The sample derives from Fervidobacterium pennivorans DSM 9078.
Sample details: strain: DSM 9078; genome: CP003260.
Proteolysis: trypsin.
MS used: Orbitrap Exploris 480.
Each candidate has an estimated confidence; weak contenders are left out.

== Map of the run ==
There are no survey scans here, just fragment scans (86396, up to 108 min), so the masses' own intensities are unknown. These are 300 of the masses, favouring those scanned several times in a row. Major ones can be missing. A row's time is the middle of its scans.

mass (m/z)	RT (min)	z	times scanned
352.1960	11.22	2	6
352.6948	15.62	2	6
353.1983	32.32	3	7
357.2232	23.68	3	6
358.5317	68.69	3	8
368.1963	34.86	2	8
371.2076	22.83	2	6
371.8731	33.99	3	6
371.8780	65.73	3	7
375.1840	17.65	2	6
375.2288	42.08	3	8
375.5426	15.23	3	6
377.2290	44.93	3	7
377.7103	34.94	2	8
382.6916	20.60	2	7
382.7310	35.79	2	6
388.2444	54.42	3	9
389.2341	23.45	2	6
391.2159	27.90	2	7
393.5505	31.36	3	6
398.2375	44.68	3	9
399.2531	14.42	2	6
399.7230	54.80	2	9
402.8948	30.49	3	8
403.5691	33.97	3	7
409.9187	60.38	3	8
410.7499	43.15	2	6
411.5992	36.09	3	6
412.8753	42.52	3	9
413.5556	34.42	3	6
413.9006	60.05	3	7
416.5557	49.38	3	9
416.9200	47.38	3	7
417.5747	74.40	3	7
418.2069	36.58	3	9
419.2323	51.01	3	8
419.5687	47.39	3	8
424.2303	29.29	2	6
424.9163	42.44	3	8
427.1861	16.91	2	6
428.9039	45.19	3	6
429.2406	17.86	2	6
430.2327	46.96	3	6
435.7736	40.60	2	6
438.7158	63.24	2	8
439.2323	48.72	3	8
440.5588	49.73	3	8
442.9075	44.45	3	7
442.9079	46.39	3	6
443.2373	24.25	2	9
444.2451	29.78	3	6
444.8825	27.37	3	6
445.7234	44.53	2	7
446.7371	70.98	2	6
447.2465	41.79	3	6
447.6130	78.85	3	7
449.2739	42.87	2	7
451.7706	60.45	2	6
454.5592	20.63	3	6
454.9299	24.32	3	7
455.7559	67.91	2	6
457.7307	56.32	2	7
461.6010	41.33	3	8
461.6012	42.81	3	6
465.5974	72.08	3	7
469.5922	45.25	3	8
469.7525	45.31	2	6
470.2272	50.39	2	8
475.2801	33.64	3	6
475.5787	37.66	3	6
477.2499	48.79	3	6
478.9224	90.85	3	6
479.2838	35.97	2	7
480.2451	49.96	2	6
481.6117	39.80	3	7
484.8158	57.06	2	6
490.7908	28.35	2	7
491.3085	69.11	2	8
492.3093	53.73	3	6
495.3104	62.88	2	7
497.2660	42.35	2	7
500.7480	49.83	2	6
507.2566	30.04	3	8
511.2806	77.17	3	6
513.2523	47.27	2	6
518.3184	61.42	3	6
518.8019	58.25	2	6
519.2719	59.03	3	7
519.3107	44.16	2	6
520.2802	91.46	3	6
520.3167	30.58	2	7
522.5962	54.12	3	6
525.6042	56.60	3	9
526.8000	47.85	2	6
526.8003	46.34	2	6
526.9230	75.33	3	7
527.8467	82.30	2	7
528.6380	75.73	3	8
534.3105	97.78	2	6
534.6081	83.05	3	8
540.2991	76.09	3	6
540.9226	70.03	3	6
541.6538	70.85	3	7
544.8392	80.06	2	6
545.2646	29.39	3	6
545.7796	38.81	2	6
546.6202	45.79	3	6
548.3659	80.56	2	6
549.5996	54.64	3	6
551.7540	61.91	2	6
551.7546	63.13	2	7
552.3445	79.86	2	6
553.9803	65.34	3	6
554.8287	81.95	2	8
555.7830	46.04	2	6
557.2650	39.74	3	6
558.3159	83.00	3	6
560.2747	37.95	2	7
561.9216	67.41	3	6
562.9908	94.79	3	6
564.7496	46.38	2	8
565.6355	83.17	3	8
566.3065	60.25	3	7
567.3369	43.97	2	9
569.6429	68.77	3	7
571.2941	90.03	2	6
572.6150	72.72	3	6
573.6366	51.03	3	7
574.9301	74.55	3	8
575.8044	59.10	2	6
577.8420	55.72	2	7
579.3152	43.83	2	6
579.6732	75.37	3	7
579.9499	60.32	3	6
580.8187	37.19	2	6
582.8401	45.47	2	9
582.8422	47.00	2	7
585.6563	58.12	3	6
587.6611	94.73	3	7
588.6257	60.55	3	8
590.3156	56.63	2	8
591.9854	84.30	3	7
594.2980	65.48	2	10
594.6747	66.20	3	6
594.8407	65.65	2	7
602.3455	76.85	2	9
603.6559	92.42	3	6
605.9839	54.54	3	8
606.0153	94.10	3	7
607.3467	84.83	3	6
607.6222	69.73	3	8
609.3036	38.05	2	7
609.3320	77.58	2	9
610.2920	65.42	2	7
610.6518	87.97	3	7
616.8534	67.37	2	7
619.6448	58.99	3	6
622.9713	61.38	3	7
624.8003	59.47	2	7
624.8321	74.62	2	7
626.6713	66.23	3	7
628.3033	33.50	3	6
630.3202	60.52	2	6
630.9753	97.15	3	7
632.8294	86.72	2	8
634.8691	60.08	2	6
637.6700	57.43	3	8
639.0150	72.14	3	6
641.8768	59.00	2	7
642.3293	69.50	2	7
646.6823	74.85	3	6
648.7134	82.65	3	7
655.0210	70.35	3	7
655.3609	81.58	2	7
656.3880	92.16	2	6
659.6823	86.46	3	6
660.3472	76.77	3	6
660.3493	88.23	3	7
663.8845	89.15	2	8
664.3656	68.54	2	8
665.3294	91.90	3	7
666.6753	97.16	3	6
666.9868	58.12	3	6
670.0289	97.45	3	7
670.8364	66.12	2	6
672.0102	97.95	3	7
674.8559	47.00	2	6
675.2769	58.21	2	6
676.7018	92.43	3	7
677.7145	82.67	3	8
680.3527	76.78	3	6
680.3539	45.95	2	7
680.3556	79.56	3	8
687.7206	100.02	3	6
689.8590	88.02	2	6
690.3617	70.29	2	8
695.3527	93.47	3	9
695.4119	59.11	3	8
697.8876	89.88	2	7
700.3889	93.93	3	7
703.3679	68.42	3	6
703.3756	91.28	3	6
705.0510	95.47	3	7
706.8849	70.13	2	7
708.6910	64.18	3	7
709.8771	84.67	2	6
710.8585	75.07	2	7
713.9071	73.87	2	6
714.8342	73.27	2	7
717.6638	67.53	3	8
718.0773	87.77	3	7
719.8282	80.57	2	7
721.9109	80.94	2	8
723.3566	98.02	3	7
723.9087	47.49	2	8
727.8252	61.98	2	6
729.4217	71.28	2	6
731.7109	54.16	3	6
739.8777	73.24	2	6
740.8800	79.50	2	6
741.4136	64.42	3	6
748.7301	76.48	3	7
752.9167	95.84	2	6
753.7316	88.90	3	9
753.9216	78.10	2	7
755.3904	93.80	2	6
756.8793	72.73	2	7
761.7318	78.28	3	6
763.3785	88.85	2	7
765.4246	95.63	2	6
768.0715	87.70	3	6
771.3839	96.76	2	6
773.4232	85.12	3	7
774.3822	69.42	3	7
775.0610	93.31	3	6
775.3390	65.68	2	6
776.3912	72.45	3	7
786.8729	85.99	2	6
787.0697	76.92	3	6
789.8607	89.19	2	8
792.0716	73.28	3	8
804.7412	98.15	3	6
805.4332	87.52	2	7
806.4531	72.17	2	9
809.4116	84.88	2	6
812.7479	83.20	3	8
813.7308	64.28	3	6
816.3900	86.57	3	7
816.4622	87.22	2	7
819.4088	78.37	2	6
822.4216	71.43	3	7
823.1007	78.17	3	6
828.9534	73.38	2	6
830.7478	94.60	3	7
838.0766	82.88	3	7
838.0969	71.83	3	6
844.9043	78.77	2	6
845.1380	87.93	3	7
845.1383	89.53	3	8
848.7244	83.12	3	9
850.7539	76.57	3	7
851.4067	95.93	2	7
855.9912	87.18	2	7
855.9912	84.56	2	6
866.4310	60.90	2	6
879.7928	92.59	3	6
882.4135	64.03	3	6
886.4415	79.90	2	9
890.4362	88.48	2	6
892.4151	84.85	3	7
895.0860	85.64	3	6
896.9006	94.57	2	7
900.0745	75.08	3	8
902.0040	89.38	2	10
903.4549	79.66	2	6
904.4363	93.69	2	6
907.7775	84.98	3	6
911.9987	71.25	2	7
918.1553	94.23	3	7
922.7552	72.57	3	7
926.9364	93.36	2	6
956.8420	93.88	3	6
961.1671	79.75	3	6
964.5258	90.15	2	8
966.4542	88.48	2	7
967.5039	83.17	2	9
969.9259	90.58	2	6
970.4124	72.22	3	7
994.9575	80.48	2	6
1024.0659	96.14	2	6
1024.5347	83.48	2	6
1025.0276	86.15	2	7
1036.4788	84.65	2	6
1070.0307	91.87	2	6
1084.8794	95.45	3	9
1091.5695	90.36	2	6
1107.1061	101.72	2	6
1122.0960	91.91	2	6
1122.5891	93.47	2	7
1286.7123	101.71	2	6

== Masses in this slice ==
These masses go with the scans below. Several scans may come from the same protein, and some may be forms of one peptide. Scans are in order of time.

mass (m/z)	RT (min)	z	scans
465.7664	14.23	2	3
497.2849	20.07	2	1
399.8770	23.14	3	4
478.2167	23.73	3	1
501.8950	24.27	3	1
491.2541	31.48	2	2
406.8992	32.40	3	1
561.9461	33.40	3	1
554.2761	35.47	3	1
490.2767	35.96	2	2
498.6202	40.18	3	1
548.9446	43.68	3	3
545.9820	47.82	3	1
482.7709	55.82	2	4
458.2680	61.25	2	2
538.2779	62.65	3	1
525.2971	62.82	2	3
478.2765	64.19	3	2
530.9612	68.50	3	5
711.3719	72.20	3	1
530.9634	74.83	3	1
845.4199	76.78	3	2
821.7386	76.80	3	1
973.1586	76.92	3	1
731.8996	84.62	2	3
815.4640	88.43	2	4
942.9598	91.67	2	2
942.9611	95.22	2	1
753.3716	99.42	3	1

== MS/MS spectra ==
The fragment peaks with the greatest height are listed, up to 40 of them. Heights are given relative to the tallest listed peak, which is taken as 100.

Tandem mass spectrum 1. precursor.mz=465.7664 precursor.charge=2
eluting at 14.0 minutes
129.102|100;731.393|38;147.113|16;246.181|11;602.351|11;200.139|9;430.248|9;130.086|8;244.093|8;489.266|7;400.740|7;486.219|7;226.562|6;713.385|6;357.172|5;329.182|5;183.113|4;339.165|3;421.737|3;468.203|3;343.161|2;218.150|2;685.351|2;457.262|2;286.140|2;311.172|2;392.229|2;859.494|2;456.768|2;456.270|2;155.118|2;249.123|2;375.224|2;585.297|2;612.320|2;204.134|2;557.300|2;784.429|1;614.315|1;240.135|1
Putative IDs:
#1 AKEINEVK (prob. 0.99)
Peaks accounted for:
- y1-18, 129.102
- y1-17, 130.086
- y1, 147.113
- b2-17, 183.113
- b2, 200.139
- int NE, 244.093
- y2, 246.181
- b3-18, 311.172
- b3, 329.182
- int NEV, 343.161
- y3, 375.224
- y7-17^2, 421.737
- y7^2, 430.248
- int EINE, 486.219
- y4, 489.266
- y5, 602.351
- b6, 685.351
- y6-18, 713.385
- y6, 731.393
- y7, 859.494

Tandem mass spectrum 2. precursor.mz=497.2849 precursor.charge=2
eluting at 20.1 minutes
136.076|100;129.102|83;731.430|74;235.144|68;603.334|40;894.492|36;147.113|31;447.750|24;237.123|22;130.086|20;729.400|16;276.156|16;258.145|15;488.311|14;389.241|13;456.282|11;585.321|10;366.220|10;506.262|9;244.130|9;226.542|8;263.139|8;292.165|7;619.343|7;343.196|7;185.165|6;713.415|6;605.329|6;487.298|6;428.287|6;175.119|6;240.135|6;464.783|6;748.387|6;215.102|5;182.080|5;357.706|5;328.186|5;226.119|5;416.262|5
Putative IDs:
#1 VYKDVIEK (prob. 0.99)
Peaks accounted for:
- y1-18, 129.102
- y1-17, 130.086
- immonium Y, 136.076
- y1, 147.113
- int DV, 215.102
- a2, 235.144
- int KD, 244.130
- y2-18, 258.145
- b2, 263.139
- y2, 276.156
- int YK, 292.165
- int DVI, 328.186
- int KDV, 343.196
- y6-17^2, 357.706
- y6^2, 366.220
- y3, 389.241
- y7^2, 447.750
- int KDVI, 456.282
- y4, 488.311
- b4, 506.262
- y5-18, 585.321
- y5, 603.334
- b5, 605.329
- y6-18, 713.415
- y6, 731.430
- y7, 894.492

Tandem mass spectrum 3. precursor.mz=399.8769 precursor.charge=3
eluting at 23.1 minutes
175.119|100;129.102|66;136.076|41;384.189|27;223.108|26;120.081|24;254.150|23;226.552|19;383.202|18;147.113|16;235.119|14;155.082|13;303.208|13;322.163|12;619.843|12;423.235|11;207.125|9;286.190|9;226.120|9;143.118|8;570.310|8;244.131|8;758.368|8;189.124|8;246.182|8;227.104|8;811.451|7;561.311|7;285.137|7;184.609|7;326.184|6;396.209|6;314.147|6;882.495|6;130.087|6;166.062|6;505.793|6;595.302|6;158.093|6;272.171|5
Putative IDs:
#1 KFHAQYPHVA (prob. 0.75)
#2 other (prob. 0.25)
Peaks accounted for:
- immonium F, 120.081
- immonium Y, 136.076
- y2, 189.124
- y3, 326.184
- b3-17, 396.209
- y4, 423.235
- b5-17, 595.302
- b6-17, 758.368

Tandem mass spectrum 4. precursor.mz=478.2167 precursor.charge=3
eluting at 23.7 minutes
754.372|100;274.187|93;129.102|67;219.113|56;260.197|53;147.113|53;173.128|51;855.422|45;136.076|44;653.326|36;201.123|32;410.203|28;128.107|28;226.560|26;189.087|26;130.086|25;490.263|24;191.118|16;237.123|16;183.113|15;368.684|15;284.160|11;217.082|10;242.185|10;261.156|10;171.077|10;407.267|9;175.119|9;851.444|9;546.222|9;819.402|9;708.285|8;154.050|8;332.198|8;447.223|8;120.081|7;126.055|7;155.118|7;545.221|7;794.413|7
Putative IDs:
#1 SEDSYGPHIGENK (prob. 0.99)
Peaks accounted for:
- y1-18, 129.102
- y1-17, 130.086
- immonium Y, 136.076
- y1, 147.113
- a2, 189.087
- b2, 217.082
- y2, 261.156
- y4, 447.223
- y7, 794.413
- y8, 851.444

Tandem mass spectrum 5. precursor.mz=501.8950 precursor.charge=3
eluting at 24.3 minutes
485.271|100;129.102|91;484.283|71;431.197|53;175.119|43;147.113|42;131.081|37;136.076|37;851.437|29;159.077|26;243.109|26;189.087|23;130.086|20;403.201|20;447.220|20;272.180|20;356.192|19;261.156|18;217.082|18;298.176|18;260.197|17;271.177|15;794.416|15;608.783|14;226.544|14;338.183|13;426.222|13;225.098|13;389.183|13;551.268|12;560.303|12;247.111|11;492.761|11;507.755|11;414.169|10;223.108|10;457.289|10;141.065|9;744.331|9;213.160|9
Against scan 4, this peptide measures about 71.03 Da heavier. Shared peaks include that scan's y1, y2, y4, y7 and y8.
Putative IDs:
#1 ASEDSYGPHIGENK (prob. 0.99)
Peaks accounted for:
- y1-18, 129.102
- y1-17, 130.086
- y2^2, 131.081
- immonium Y, 136.076
- b2-18, 141.065
- y1, 147.113
- b2, 159.077
- y2, 261.156
- y8^2, 426.222
- y4, 447.220
- y9^2, 507.755
- y10^2, 551.268
- y5, 560.303
- y11^2, 608.783
- y7, 794.416
- y8, 851.437

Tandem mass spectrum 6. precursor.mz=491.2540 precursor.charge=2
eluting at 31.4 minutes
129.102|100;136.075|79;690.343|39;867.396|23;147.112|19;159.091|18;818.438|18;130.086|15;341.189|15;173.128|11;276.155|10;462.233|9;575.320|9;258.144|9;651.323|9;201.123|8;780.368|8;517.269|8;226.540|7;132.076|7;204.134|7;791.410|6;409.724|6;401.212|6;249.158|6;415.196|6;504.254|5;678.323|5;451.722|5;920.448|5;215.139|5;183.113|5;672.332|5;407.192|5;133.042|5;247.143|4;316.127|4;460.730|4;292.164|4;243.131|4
Putative IDs:
#1 YKDLWEK (prob. 0.50)
#2 YKDIWEK (prob. 0.50)
The I/L forms fit the peaks equally well.
Fragments explained for the leading candidate:
- y1-18, 129.102
- y1-17, 130.086
- immonium Y, 136.075
- y1, 147.112
- immonium W, 159.091
- y2-18, 258.144
- y2, 276.155
- b2, 292.164
- int WE, 316.127
- y6-17^2, 401.212
- b3, 407.192
- y6^2, 409.724
- int DLW, 415.196
- y3, 462.233
- y4, 575.320
- y5-18, 672.332
- y5, 690.343
- y6, 818.438

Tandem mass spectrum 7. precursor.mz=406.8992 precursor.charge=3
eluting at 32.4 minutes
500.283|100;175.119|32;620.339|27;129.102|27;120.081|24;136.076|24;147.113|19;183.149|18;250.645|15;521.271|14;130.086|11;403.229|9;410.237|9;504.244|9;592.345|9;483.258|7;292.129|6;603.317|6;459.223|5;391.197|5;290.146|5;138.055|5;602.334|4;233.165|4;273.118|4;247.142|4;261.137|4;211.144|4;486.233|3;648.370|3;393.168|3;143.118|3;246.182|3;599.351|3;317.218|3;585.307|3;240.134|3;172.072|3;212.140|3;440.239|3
Putative IDs:
#1 KTYQVVPIDR (prob. 0.99)
Peaks accounted for:
- immonium Y, 136.076
- y1, 175.119
- int PI-28, 183.149
- int PI, 211.144
- b2-18, 212.140
- y4^2, 250.645
- b4^2, 261.137
- y2-17, 273.118
- y2, 290.146
- int YQ, 292.129
- int YQV, 391.197
- y3, 403.229
- y4-17, 483.258
- y4, 500.283
- b4-17, 504.244
- b4, 521.271
- a5, 592.345
- y5, 599.351
- b5-18, 602.334
- b5-17, 603.317
- b5, 620.339

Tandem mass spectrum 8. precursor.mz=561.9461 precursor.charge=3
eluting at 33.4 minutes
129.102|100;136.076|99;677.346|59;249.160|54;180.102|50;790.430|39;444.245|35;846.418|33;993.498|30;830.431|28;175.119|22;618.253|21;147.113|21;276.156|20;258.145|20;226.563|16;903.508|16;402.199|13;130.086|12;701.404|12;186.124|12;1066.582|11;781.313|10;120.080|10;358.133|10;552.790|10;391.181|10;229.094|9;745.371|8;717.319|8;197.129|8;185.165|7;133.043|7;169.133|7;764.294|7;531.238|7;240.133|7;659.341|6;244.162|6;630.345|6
Putative IDs:
#1 LM(ox)NNEYLIGTKDEK (prob. 0.99)
Peaks accounted for:
- y1-18, 129.102
- y1-17, 130.086
- immonium Y, 136.076
- y1, 147.113
- b2-64, 197.129
- int NN, 229.094
- y2-18, 258.145
- y2, 276.156
- int NNE, 358.133
- y3, 391.181
- int GTKD, 402.199
- b5, 618.253
- y6-18, 659.341
- y6, 677.346
- b6-64, 717.319
- b6-17, 764.294
- b6, 781.313
- y7, 790.430
- y8, 903.508
- y9, 1066.582

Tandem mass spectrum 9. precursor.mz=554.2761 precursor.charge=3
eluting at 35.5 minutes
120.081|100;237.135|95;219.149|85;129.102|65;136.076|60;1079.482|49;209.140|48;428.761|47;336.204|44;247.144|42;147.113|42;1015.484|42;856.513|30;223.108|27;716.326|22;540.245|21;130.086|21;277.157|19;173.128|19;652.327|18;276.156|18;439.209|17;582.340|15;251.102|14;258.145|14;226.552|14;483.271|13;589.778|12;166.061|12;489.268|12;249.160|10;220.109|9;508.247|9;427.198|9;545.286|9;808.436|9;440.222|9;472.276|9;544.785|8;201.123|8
Putative IDs:
#1 FVVHVPEHYTSM(ox)AK (prob. 0.90)
Peaks accounted for:
- immonium F, 120.081
- y1-18, 129.102
- y1-17, 130.086
- immonium Y, 136.076
- y1, 147.113
- y2-17, 201.123
- int VH-28, 209.140
- a2, 219.149
- int VH, 237.135
- b2, 247.144
- int VVH, 336.204
- y7^2, 427.198
- y11^3, 439.209
- b4, 483.271
- y5-64, 489.268
- y9-64^2, 508.247
- y9^2, 540.245
- b5, 582.340
- y10^2, 589.778
- y6-64, 652.327
- y6, 716.326
- b7, 808.436
- y9-64, 1015.484
- y9, 1079.482

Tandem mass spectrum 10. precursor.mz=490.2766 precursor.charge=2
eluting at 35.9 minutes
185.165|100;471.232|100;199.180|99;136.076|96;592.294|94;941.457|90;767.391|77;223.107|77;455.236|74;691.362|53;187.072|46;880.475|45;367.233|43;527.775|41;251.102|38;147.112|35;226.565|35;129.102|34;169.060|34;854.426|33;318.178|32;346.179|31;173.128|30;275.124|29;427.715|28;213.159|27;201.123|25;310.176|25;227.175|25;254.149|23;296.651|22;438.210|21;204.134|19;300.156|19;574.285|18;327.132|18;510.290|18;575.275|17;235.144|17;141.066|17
Putative IDs:
#1 VLEQSLYK (prob. 0.99)
Peaks accounted for:
- y1-18, 129.102
- immonium Y, 136.076
- y1, 147.112
- a2, 185.165
- b2, 213.159
- y2, 310.176
- y4, 510.290
- y6, 767.391
- y7, 880.475
Probable second peptide in the scan: EGLIISYVHHNGK/3 at m/z 489.60, with b2 187.072, y2 204.134, b3 300.156, y3 318.178, y4 455.236, y5 592.294, y6 691.362, y7 854.426, y8 941.457

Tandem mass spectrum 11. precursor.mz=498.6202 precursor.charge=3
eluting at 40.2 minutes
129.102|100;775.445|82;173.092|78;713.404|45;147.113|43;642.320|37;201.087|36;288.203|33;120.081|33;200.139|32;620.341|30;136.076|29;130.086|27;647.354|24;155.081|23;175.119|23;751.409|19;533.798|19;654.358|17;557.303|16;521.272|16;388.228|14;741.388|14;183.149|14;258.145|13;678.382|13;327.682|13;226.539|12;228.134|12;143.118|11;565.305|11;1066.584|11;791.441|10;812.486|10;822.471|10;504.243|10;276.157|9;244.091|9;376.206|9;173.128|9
Relative to scan 7, this peptide measures about 275.16 Da heavier. Shared peaks include scan 7's b4 and b5. Moved by the same mass, divided by the ion's charge: scan 7's y2 to 565.305 (y4 here), y4 to 775.445 (y6 here), y4^2 to 388.228 (y6^2 here).
Putative IDs:
#1 KTYQVVPIDRFK (prob. 0.99)
Peaks accounted for:
- immonium F, 120.081
- y1-18, 129.102
- y1-17, 130.086
- immonium Y, 136.076
- y1, 147.113
- y6^2, 388.228
- b4-17, 504.243
- b4, 521.272
- y4, 565.305
- b5, 620.341
- y6, 775.445

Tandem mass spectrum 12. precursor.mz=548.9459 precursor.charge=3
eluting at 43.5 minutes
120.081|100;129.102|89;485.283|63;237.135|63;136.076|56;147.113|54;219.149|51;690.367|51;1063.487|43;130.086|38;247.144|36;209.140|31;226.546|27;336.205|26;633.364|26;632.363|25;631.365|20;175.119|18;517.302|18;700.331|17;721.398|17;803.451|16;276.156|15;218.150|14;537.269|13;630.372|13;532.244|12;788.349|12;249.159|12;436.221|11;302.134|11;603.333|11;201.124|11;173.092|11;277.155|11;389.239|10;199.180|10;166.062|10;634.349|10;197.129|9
Relative to scan 9, this peptide measures about 15.99 Da lighter. Recurring here: that scan's b2 and y1. Moved by the same mass, divided by the ion's charge: scan 9's y6 to 700.331, y9 to 1063.487, y9^2 to 532.244.
Putative IDs:
#1 FVVHVPEHYTSMAK (prob. 0.99)
Peaks accounted for:
- immonium F, 120.081
- y1-18, 129.102
- y1-17, 130.086
- immonium Y, 136.076
- y1, 147.113
- int VP, 197.129
- y2-17, 201.124
- int VH-28, 209.140
- y2, 218.150
- a2, 219.149
- int VH, 237.135
- b2, 247.144
- int VVH, 336.205
- y4, 436.221
- y9^2, 532.244
- y5, 537.269
- y6, 700.331
- y9, 1063.487

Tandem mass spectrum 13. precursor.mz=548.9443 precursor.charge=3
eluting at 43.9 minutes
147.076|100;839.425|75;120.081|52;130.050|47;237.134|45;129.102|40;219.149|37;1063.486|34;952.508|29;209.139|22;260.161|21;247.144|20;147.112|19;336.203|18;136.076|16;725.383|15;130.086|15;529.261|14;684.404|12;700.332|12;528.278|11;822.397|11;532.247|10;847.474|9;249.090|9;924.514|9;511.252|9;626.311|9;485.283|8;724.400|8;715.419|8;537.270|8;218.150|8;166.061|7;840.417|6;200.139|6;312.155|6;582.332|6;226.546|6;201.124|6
Same precursor as scan 12 and at about the same time. Shared peaks include scan 12's b2, y1, y2, y5, y6, y9 and y9^2.
Putative IDs:
#1 FVVHVPEHYTSMAK (prob. 0.90)
Peaks accounted for:
- immonium F, 120.081
- y1-18, 129.102
- y1-17, 130.086
- immonium Y, 136.076
- y1, 147.112
- y2-18, 200.139
- y2-17, 201.124
- y2, 218.150
- a2, 219.149
- b2, 247.144
- int VVH, 336.203
- y9^2, 532.247
- y5, 537.270
- y6, 700.332
- y9, 1063.486

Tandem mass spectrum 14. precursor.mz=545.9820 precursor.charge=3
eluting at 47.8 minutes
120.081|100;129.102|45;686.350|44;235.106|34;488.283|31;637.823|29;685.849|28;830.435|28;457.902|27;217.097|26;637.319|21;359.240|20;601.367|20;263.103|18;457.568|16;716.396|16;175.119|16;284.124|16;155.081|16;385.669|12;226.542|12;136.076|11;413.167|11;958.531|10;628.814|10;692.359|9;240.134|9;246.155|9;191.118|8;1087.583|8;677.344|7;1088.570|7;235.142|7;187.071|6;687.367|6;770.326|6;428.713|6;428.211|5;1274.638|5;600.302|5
Putative IDs:
#1 VYKDVIEKLNSVTK (prob. 0.60)
#2 other (prob. 0.40)
Peaks accounted for:
- y1-18, 129.102
- immonium Y, 136.076
- a2, 235.142
- b8^2, 488.283
- b7-17, 830.435
- b8-17, 958.531

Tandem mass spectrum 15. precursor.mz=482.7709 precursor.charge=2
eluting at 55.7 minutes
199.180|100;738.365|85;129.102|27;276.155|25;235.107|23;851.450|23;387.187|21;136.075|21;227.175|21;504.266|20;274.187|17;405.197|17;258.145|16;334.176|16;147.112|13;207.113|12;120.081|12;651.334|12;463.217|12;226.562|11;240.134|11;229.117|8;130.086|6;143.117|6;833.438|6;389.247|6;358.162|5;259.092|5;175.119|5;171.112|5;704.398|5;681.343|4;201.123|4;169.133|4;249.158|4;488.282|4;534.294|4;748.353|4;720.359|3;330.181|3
Putative IDs:
#1 LLSFVEEK (prob. 0.99)
Peaks accounted for:
- immonium F, 120.081
- y1-18, 129.102
- y1-17, 130.086
- y1, 147.112
- a2, 199.180
- int LS, 201.123
- int SF-28, 207.113
- b2, 227.175
- int VE, 229.117
- int SF, 235.107
- y2-18, 258.145
- int EE, 259.092
- y2, 276.155
- int SFV, 334.176
- int VEE, 358.162
- y3-18, 387.187
- y3, 405.197
- int SFVE, 463.217
- y4, 504.266
- y5, 651.334
- y6-18, 720.359
- y6, 738.365
- y7-18, 833.438
- y7, 851.450

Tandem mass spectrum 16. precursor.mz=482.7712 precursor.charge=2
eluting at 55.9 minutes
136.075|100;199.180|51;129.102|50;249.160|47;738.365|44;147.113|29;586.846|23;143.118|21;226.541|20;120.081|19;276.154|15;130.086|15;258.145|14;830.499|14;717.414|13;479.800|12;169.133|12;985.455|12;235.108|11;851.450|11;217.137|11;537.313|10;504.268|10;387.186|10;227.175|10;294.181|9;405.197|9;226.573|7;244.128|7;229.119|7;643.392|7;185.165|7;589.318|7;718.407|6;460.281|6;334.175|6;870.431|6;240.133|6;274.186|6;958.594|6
The same precursor as scan 15 and at about the same time. Recurring here: that scan's b2, y1, y2, y3, y4, y6 and y7.
Putative IDs:
#1 LLSFVEEK (prob. 0.99)
Peaks accounted for:
- immonium F, 120.081
- y1-18, 129.102
- y1-17, 130.086
- y1, 147.113
- a2, 199.180
- b2, 227.175
- y2-18, 258.145
- y2, 276.154
- int SFV, 334.175
- y3-18, 387.186
- y3, 405.197
- y4, 504.268
- y6, 738.365
- y7, 851.450
Probable second peptide in the scan: YIVDKLKELAEK/3 at m/z 483.62, with y5 589.318, y6 717.414, y7 830.499, y8 958.594

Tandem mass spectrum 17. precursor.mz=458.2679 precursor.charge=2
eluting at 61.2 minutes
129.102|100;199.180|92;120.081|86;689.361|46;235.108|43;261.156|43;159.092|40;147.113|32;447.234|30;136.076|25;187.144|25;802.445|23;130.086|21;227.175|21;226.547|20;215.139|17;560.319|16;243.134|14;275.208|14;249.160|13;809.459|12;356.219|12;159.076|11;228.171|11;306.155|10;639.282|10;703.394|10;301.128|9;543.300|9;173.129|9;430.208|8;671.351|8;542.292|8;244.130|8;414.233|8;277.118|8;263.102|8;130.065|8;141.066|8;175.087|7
Putative IDs:
#1 IIELWNK (prob. 0.99)
Peaks accounted for:
- y1-18, 129.102
- y1-17, 130.086
- y1, 147.113
- immonium W, 159.092
- a2, 199.180
- int IE-28, 215.139
- b2, 227.175
- int IE, 243.134
- y2-17, 244.130
- y2, 261.156
- int WN, 301.128
- b3, 356.219
- y3-17, 430.208
- y3, 447.234
- y4, 560.319
- y5-18, 671.351
- y5, 689.361
- y6, 802.445

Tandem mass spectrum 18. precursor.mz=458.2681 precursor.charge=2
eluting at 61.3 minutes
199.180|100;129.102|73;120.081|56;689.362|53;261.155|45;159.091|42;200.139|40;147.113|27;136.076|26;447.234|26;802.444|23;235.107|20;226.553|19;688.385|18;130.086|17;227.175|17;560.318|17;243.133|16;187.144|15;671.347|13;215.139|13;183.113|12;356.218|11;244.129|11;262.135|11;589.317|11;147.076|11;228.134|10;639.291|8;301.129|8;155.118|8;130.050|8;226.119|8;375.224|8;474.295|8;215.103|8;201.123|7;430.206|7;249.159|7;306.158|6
The same precursor as scan 17 and at about the same time. The peaks in common include that scan's b2, b3, y1, y2, y3, y4, y5 and y6.
Putative IDs:
#1 IIELWNK (prob. 0.99)
Peaks accounted for:
- y1-18, 129.102
- y1-17, 130.086
- y1, 147.113
- immonium W, 159.091
- a2, 199.180
- int IE-28, 215.139
- b2, 227.175
- int IE, 243.133
- y2-17, 244.129
- y2, 261.155
- int WN, 301.129
- b3, 356.218
- y3-17, 430.206
- y3, 447.234
- y4, 560.318
- y5-18, 671.347
- y5, 689.362
- y6, 802.444
Probable second peptide in the scan: NLVDVLDK/2 at m/z 458.26, with b2 228.134, y3 375.224, y4 474.295, y5 589.317, y6 688.385

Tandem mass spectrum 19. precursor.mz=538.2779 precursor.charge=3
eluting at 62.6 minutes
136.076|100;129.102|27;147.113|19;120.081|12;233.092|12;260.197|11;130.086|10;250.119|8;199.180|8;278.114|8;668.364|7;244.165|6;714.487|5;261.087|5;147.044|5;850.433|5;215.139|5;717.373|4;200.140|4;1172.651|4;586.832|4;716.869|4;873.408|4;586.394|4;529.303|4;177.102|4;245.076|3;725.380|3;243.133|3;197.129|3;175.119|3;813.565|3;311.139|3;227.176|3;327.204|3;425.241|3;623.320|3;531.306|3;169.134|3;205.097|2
Putative IDs:
#1 YNYDDEVKNLVIK (prob. 0.99)
Peaks accounted for:
- y1-18, 129.102
- y1-17, 130.086
- immonium Y, 136.076
- y1, 147.113
- int DE, 245.076
- a2, 250.119
- y2, 260.197
- b2-17, 261.087
- b2, 278.114
- int NLV, 327.204
- y5, 586.394
- y10^2, 586.832
- y11^2, 668.364
- y6, 714.487
- y12-17^2, 716.869
- y12-17^2 M+1, 717.373
- y12^2, 725.380
- y7, 813.565
- y10, 1172.651

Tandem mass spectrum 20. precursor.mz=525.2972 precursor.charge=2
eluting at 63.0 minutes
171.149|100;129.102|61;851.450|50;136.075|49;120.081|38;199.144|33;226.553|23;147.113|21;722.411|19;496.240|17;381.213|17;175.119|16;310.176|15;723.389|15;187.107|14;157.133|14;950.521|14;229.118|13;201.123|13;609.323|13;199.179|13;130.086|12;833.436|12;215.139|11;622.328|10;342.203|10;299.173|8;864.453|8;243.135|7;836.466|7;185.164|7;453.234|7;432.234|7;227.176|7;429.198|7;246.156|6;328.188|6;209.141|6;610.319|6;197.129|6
Putative IDs:
#1 VVELLDAYK (prob. 0.99)
Peaks accounted for:
- y1-18, 129.102
- y1-17, 130.086
- immonium Y, 136.075
- y1, 147.113
- a2, 171.149
- b2, 199.144
- int LL-28, 199.179
- int VE-28, 201.123
- int EL-28, 215.139
- int LL, 227.176
- int VE, 229.118
- int EL, 243.135
- y2, 310.176
- b3, 328.188
- int VEL, 342.203
- y3, 381.213
- y4, 496.240
- y5, 609.323
- y6, 722.411
- y7-18, 833.436
- y7, 851.450
- y8, 950.521

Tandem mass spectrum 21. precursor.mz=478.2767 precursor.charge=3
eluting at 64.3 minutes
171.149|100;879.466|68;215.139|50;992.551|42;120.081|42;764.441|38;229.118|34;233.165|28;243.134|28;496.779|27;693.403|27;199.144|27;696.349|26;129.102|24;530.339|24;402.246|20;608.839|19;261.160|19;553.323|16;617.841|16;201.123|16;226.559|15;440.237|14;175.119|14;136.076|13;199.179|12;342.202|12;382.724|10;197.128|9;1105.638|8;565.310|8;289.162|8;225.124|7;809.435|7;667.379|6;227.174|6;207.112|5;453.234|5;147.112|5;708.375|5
Relative to scan 20, this peptide measures about 383.23 Da heavier. Shared peaks include that scan's b2. Moved by the same mass: that scan's y1 to 530.339 (y4 here), y2 to 693.403 (y5 here), y3 to 764.441 (y6 here), y4 to 879.466 (y7 here), y5 to 992.551 (y8 here).
Putative IDs:
#1 VVELLDAYKLNR (prob. 0.99)
Peaks accounted for:
- immonium Y, 136.076
- a2, 171.149
- y1, 175.119
- b2, 199.144
- int LL-28, 199.179
- int VE-28, 201.123
- int EL-28, 215.139
- int EL-18, 225.124
- int LL, 227.174
- int VE, 229.118
- int EL, 243.134
- y2, 289.162
- int VEL, 342.202
- y6^2, 382.724
- y3, 402.246
- y7^2, 440.237
- y8^2, 496.779
- y4, 530.339
- y9^2, 553.323
- y10-18^2, 608.839
- y10^2, 617.841
- y11^2, 667.379
- y5, 693.403
- y6, 764.441
- y7, 879.466
- y8, 992.551
- y9, 1105.638

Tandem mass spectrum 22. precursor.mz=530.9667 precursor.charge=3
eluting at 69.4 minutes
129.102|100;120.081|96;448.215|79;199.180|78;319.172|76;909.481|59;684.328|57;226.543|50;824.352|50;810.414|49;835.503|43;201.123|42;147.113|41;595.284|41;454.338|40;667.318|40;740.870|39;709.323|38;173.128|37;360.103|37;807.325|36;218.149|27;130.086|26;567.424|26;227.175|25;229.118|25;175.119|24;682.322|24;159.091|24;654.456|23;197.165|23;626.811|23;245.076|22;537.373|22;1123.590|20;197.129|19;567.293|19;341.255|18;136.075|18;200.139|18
Putative IDs:
#1 KVIIISLDNFEGSR (prob. 0.99)
Peaks accounted for:
- immonium F, 120.081
- y1, 175.119
- y3, 319.172
- b3, 341.255
- y4, 448.215
- b4, 454.338
- b5, 567.424
- y5, 595.284
- b6, 654.456
- y6, 709.323
- y7-17, 807.325
- y7, 824.352

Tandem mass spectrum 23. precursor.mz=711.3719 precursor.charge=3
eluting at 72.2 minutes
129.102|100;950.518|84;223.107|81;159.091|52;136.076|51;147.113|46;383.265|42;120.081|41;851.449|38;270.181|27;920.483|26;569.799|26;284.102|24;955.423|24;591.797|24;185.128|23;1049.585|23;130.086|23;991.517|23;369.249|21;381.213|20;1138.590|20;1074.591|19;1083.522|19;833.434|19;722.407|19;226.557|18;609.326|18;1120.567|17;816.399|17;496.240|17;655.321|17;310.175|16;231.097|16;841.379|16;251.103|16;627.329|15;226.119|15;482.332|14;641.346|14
Relative to scan 20, the neutral mass is about 1082.51 Da heavier. The peaks in common include that scan's y1, y2, y3, y4, y5, y6, y7 and y8.
Putative IDs:
#1 SYGPHIGENKVVELLDAYK (prob. 0.99)
Peaks accounted for:
- y1-18, 129.102
- y1-17, 130.086
- immonium Y, 136.076
- y1, 147.113
- a2, 223.107
- b2, 251.103
- y2, 310.175
- y3, 381.213
- y4, 496.240
- b11^2, 591.797
- y5, 609.326
- b6, 655.321
- y6, 722.407
- y7-18, 833.434
- b8, 841.379
- y7, 851.449
- y8, 950.518
- b9, 955.423
- y9, 1049.585
- b10, 1083.522

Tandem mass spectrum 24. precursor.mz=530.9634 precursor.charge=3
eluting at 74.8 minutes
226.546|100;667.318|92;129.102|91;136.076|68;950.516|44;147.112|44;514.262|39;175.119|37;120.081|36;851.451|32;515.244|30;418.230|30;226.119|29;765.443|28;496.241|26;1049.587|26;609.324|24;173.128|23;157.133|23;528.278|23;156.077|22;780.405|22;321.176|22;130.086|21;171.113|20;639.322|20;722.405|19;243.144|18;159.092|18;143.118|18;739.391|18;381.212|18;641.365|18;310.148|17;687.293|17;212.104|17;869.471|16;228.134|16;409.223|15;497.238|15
Relative to scan 23, this peptide measures about 541.23 Da lighter. The peaks in common include scan 23's y1, y3, y4, y5, y6, y7, y8 and y9.
Putative IDs:
#1 IGENKVVELLDAYK (prob. 0.99)
Peaks accounted for:
- y1-18, 129.102
- y1-17, 130.086
- immonium Y, 136.076
- a2, 143.118
- y1, 147.112
- b2, 171.113
- y3, 381.212
- y4, 496.241
- y5, 609.324
- b6, 641.365
- y6, 722.405
- y13^2, 739.391
- y7, 851.451
- b8, 869.471
- y8, 950.516
- y9, 1049.587

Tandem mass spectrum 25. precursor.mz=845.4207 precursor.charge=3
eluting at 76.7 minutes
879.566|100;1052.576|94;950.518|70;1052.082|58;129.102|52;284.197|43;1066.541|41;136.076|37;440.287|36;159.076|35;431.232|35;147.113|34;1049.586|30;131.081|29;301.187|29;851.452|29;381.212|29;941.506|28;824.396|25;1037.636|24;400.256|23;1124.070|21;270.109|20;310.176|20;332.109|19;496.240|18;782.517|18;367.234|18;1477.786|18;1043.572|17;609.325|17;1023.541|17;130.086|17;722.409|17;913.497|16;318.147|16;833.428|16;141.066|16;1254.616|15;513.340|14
Compared with scan 23, the neutral mass is about 402.15 Da heavier. Shared peaks include scan 23's y2, y3, y4, y5, y6, y7, y8 and y9.
Putative IDs:
#1 ASEDSYGPHIGENKVVELLDAYK (prob. 0.99)
Peaks accounted for:
- y1-18, 129.102
- y1-17, 130.086
- a2, 131.081
- immonium Y, 136.076
- b2-18, 141.066
- y1, 147.113
- b2, 159.076
- b3-18, 270.109
- y2, 310.176
- int YGP, 318.147
- int SED, 332.109
- y3, 381.212
- y4, 496.240
- y5, 609.325
- y6, 722.409
- y7, 851.452
- y17^2, 941.506
- y8, 950.518
- y9, 1049.586
- y20^2, 1124.070
- y13, 1477.786
Probable second peptide in the scan: LGIM(ox)PPVRDSGDLEGTPGIVIVGPK/3 at m/z 845.13, with b3 284.197, y3 301.187, y4 400.256, b4 431.232, y5 513.340, y8 782.517, y9 879.566, y11 1037.636, b12 1254.616

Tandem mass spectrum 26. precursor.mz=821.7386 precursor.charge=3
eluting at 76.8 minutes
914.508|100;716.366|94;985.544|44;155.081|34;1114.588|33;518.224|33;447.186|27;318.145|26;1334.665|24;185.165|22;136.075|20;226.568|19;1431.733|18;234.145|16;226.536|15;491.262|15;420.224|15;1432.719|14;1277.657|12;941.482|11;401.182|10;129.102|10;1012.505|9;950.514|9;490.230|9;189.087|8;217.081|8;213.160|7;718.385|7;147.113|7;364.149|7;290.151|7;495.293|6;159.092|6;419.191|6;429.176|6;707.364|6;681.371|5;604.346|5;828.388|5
Putative IDs:
#1 SEDSYGPHIGENKVVELLDAYK (prob. 0.45)
#2 other (prob. 0.55)
Peaks accounted for:
- y1-18, 129.102
- immonium Y, 136.075
- y1, 147.113
- a2, 189.087
- b2, 217.081
- y8, 950.514

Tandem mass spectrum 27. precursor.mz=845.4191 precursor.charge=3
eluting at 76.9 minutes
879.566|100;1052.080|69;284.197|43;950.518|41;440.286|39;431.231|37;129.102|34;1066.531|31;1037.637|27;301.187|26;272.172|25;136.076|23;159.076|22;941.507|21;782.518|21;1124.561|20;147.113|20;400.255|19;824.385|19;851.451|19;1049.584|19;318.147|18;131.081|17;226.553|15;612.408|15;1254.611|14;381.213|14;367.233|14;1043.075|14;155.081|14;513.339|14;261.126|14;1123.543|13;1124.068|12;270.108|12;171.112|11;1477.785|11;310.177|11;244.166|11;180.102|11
The same precursor as scan 25 and at about the same time. Recurring here: scan 25's y2, y3, y7, y8, y9, y13, y17^2 and y20^2.
Putative IDs:
#1 ASEDSYGPHIGENKVVELLDAYK (prob. 0.90)
Peaks accounted for:
- y1-18, 129.102
- a2, 131.081
- immonium Y, 136.076
- y1, 147.113
- b2, 159.076
- b3-18, 270.108
- y2, 310.177
- int YGP, 318.147
- y3, 381.213
- y7, 851.451
- y17^2, 941.507
- y8, 950.518
- y9, 1049.584
- y20^2, 1124.068
- y20^2 M+1, 1124.561
- y13, 1477.785
Probable second peptide in the scan: LGIM(ox)PPVRDSGDLEGTPGIVIVGPK/3 at m/z 845.13, with b2 171.112, y2 244.166, b3 284.197, y3 301.187, y4 400.255, b4 431.231, y5 513.339, y6 612.408, y8 782.518, y9 879.566, y11 1037.637, b12 1254.611

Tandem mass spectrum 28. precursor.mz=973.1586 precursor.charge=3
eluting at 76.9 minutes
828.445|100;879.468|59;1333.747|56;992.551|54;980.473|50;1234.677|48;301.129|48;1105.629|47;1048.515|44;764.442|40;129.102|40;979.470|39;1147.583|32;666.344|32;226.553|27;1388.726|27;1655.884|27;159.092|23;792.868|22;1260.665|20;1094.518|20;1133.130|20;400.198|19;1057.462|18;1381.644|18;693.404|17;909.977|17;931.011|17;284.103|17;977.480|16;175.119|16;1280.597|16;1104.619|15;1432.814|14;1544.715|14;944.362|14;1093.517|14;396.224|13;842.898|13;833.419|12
Against scan 25, this peptide measures about 383.21 Da heavier. Moved by the same mass: scan 25's y2 to 693.404 (y5 here), y3 to 764.442 (y6 here), y4 to 879.468 (y7 here), y5 to 992.551 (y8 here), y6 to 1105.629 (y9 here).
Putative IDs:
#1 ASEDSYGPHIGENKVVELLDAYKLNR (prob. 0.99)
Peaks accounted for:
- y1, 175.119
- y5, 693.404
- y6, 764.442
- b15^2, 792.868
- y7, 879.468
- y16^2, 931.011
- y8, 992.551
- b10, 1057.462
- y19^2, 1104.619
- y9, 1105.629
- y20^2, 1133.130
- y10, 1234.677
- y11, 1333.747
- y12, 1432.814
Probable second peptide in the scan: WNVYTWNPSEPTGYTK/2 at m/z 971.95, with b2 301.129, b3 400.198, y6 666.344, y9 979.470, y10 1093.517

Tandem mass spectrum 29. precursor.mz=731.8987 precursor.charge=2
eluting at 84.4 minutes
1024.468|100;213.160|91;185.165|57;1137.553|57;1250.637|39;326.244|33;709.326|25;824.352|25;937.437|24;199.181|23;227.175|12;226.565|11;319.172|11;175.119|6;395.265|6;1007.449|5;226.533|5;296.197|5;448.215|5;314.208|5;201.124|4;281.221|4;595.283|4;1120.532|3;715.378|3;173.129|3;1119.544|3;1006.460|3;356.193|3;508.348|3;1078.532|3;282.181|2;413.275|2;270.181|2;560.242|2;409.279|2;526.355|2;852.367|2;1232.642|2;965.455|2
Against scan 22, this peptide measures about 128.10 Da lighter. Shared peaks include that scan's y1, y3, y4, y5, y6 and y7. Shifted by that mass: that scan's b3 to 213.160 (b2 here), b4 to 326.244 (b3 here), b6 to 526.355 (b5 here).
Putative IDs:
#1 VIIISLDNFEGSR (prob. 0.99)
Peaks accounted for:
- int IS-28, 173.129
- y1, 175.119
- a2, 185.165
- int II-28, 199.181
- int IS, 201.124
- b2, 213.160
- int II, 227.175
- int IIS-18, 296.197
- int IIS, 314.208
- y3, 319.172
- b3, 326.244
- y4, 448.215
- b5-18, 508.348
- b5, 526.355
- y5, 595.283
- y6, 709.326
- y7, 824.352
- y8, 937.437
- y9-18, 1006.460
- y9-17, 1007.449
- y9, 1024.468
- y10-18, 1119.544
- y10-17, 1120.532
- y10, 1137.553
- y11, 1250.637

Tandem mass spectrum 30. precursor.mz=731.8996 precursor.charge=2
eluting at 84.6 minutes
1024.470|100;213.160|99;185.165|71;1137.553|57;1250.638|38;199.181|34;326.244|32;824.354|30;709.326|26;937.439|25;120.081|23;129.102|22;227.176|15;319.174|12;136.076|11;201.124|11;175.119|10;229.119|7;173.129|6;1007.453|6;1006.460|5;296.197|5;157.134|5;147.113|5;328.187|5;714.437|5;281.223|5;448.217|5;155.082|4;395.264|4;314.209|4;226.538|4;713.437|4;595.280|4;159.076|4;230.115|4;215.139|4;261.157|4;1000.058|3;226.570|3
The same precursor as scan 29 and at about the same time. Shared peaks include scan 29's y4, y5, y6, y7, y8, y9, y10 and y11.
Putative IDs:
#1 VIIISLDNFEGSR (prob. 0.99)
Peaks accounted for:
- immonium F, 120.081
- int IS-28, 173.129
- y1, 175.119
- a2, 185.165
- int II-28, 199.181
- int IS, 201.124
- b2, 213.160
- int II, 227.176
- int LD, 229.119
- int IIS-18, 296.197
- int IIS, 314.209
- y3, 319.174
- b3, 326.244
- y4, 448.217
- y5, 595.280
- y6, 709.326
- y7, 824.354
- y8, 937.439
- y9-18, 1006.460
- y9, 1024.470
- y10, 1137.553
- y11, 1250.638

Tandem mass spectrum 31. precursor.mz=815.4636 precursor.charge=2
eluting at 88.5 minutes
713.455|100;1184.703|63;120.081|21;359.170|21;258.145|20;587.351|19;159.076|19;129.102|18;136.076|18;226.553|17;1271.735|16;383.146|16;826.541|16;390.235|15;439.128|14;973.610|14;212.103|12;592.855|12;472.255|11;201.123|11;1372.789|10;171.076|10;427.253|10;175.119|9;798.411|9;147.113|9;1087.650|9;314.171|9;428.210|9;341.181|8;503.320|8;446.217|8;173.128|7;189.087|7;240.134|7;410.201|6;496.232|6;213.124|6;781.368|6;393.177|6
Putative IDs:
#1 TGVTSPNFIPLIGSVK (prob. 0.99)
Peaks accounted for:
- immonium F, 120.081
- y1-18, 129.102
- y1, 147.113
- b2, 159.076
- int TS-18, 171.076
- int VT-28, 173.128
- int TS, 189.087
- int VT, 201.123
- int PN, 212.103
- b3-18, 240.134
- b3, 258.145
- b4-18, 341.181
- int PNF, 359.170
- y4, 390.235
- b5-18, 428.210
- int PNFI, 472.255
- y5, 503.320
- y11^2, 592.855
- y7, 713.455
- y8, 826.541
- y9, 973.610
- y10, 1087.650
- y11, 1184.703
- y12, 1271.735
- y13, 1372.789

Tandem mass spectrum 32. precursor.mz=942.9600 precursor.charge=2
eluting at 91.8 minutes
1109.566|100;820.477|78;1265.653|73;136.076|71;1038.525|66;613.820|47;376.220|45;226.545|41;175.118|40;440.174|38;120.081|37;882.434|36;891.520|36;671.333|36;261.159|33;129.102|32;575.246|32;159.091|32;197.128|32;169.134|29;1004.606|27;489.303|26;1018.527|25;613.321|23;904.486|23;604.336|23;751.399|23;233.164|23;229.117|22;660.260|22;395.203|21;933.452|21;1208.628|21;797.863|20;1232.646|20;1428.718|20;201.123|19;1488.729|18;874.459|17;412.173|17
Putative IDs:
#1 LGDGNYGVAGVMFDITQK (prob. 0.99)
Peaks accounted for:
- immonium F, 120.081
- y1-18, 129.102
- immonium Y, 136.076
- int DI-28, 201.123
- int DI, 229.117
- y3, 376.220
- b5-17, 440.174
- y4, 489.303
- y5, 604.336
- b7-17, 660.260
- y6, 751.399
- y7, 882.434
- y9, 1038.525
- y10, 1109.566
- y11, 1208.628
- y12, 1265.653
- y13, 1428.718

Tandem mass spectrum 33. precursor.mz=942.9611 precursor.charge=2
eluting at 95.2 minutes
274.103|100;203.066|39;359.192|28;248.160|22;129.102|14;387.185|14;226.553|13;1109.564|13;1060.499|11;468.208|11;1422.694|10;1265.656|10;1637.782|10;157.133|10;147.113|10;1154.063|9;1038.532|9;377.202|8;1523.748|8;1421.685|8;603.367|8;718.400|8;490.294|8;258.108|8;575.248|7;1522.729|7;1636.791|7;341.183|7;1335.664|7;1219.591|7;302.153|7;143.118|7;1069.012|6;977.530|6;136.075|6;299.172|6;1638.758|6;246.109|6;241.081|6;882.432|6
The same precursor as scan 32, but 3 min later. The peaks in common include scan 32's y7, y9, y10 and y12.
Putative IDs:
#1 LGDGNYGVAGVMFDITQK (prob. 0.85)
#2 other (prob. 0.15)
Peaks accounted for:
- y1-18, 129.102
- immonium Y, 136.075
- a2, 143.118
- y1, 147.113
- y3-17, 359.192
- y7, 882.432
- y9, 1038.532
- y10, 1109.564
- y12, 1265.656

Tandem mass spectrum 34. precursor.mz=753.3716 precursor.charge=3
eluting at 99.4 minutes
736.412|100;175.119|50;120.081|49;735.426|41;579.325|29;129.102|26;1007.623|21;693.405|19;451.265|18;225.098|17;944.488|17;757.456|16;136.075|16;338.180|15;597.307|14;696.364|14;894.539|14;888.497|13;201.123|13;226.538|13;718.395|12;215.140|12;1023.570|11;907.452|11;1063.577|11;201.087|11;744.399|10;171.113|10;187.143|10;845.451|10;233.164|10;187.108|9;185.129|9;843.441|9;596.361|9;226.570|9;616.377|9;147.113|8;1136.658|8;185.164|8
Putative IDs:
#1 IMEALGEADGDIVTFVTSFSR (prob. 0.90)
Peaks accounted for:
- immonium F, 120.081
- y1, 175.119
- y5, 597.307
- y6, 696.364
- y7, 843.441
- y17^2, 907.452
- y8, 944.488

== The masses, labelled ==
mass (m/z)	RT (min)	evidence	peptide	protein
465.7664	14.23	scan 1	AKEINEVK	PAS domain S-box (H9UEK5)
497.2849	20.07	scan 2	VYKDVIEK	PAS domain S-box (H9UEK5)
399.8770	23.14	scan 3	KFHAQYPHVA (uncertain)	PAS domain S-box (H9UEK5), if the peptide is right
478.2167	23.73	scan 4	SEDSYGPHIGENK	PAS domain S-box (H9UEK5)
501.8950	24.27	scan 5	ASEDSYGPHIGENK	PAS domain S-box (H9UEK5)
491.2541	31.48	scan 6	YKDLWEK (I or L uncertain)	PAS domain S-box (H9UEK5)
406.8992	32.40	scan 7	KTYQVVPIDR	PAS domain S-box (H9UEK5)
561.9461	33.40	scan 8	LM(ox)NNEYLIGTKDEK	PAS domain S-box (H9UEK5)
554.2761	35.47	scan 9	FVVHVPEHYTSM(ox)AK	PAS domain S-box (H9UEK5)
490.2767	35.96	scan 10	VLEQSLYK	PAS domain S-box (H9UEK5)
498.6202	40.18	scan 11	KTYQVVPIDRFK	PAS domain S-box (H9UEK5)
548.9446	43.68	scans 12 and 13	FVVHVPEHYTSMAK	PAS domain S-box (H9UEK5)
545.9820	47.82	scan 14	VYKDVIEKLNSVTK (uncertain)	PAS domain S-box (H9UEK5), if the peptide is right
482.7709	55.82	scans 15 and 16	LLSFVEEK	PAS domain S-box (H9UEK5)
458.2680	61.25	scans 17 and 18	IIELWNK	PAS domain S-box (H9UEK5)
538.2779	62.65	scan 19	YNYDDEVKNLVIK	PAS domain S-box (H9UEK5)
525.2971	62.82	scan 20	VVELLDAYK	PAS domain S-box (H9UEK5)
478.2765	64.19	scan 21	VVELLDAYKLNR	PAS domain S-box (H9UEK5)
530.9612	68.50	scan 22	KVIIISLDNFEGSR	PAS domain S-box (H9UEK5)
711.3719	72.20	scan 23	SYGPHIGENKVVELLDAYK	PAS domain S-box (H9UEK5)
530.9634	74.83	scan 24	IGENKVVELLDAYK	PAS domain S-box (H9UEK5)
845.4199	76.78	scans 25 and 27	ASEDSYGPHIGENKVVELLDAYK	PAS domain S-box (H9UEK5)
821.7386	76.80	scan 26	SEDSYGPHIGENKVVELLDAYK (only a guess)	PAS domain S-box (H9UEK5), if the peptide is right
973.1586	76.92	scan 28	ASEDSYGPHIGENKVVELLDAYKLNR	PAS domain S-box (H9UEK5)
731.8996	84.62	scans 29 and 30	VIIISLDNFEGSR	PAS domain S-box (H9UEK5)
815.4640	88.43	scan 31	TGVTSPNFIPLIGSVK	PAS domain S-box (H9UEK5)
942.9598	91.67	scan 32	LGDGNYGVAGVMFDITQK	PAS domain S-box (H9UEK5)
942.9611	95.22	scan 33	LGDGNYGVAGVMFDITQK	PAS domain S-box (H9UEK5)
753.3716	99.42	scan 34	IMEALGEADGDIVTFVTSFSR	PAS domain S-box (H9UEK5)

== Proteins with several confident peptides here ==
- Scans 1, 2, 4, 5, 6, 7, 8, 9, 10, 11, 12, 13, 15, 16, 17, 18, 19, 20, 21, 22, 23, 24, 25, 27, 28, 29, 30, 31, 32, 33 and 34: 24 peptides of PAS domain S-box (Ferpe_1899, H9UEK5). These scans cover residues 93-147, 161-174, 179-186, 193-218, 240-247, 254-260, 301-339, 343-365 and 370-383 of its 408 residues. Scans 3, 14 and 26 may belong here too.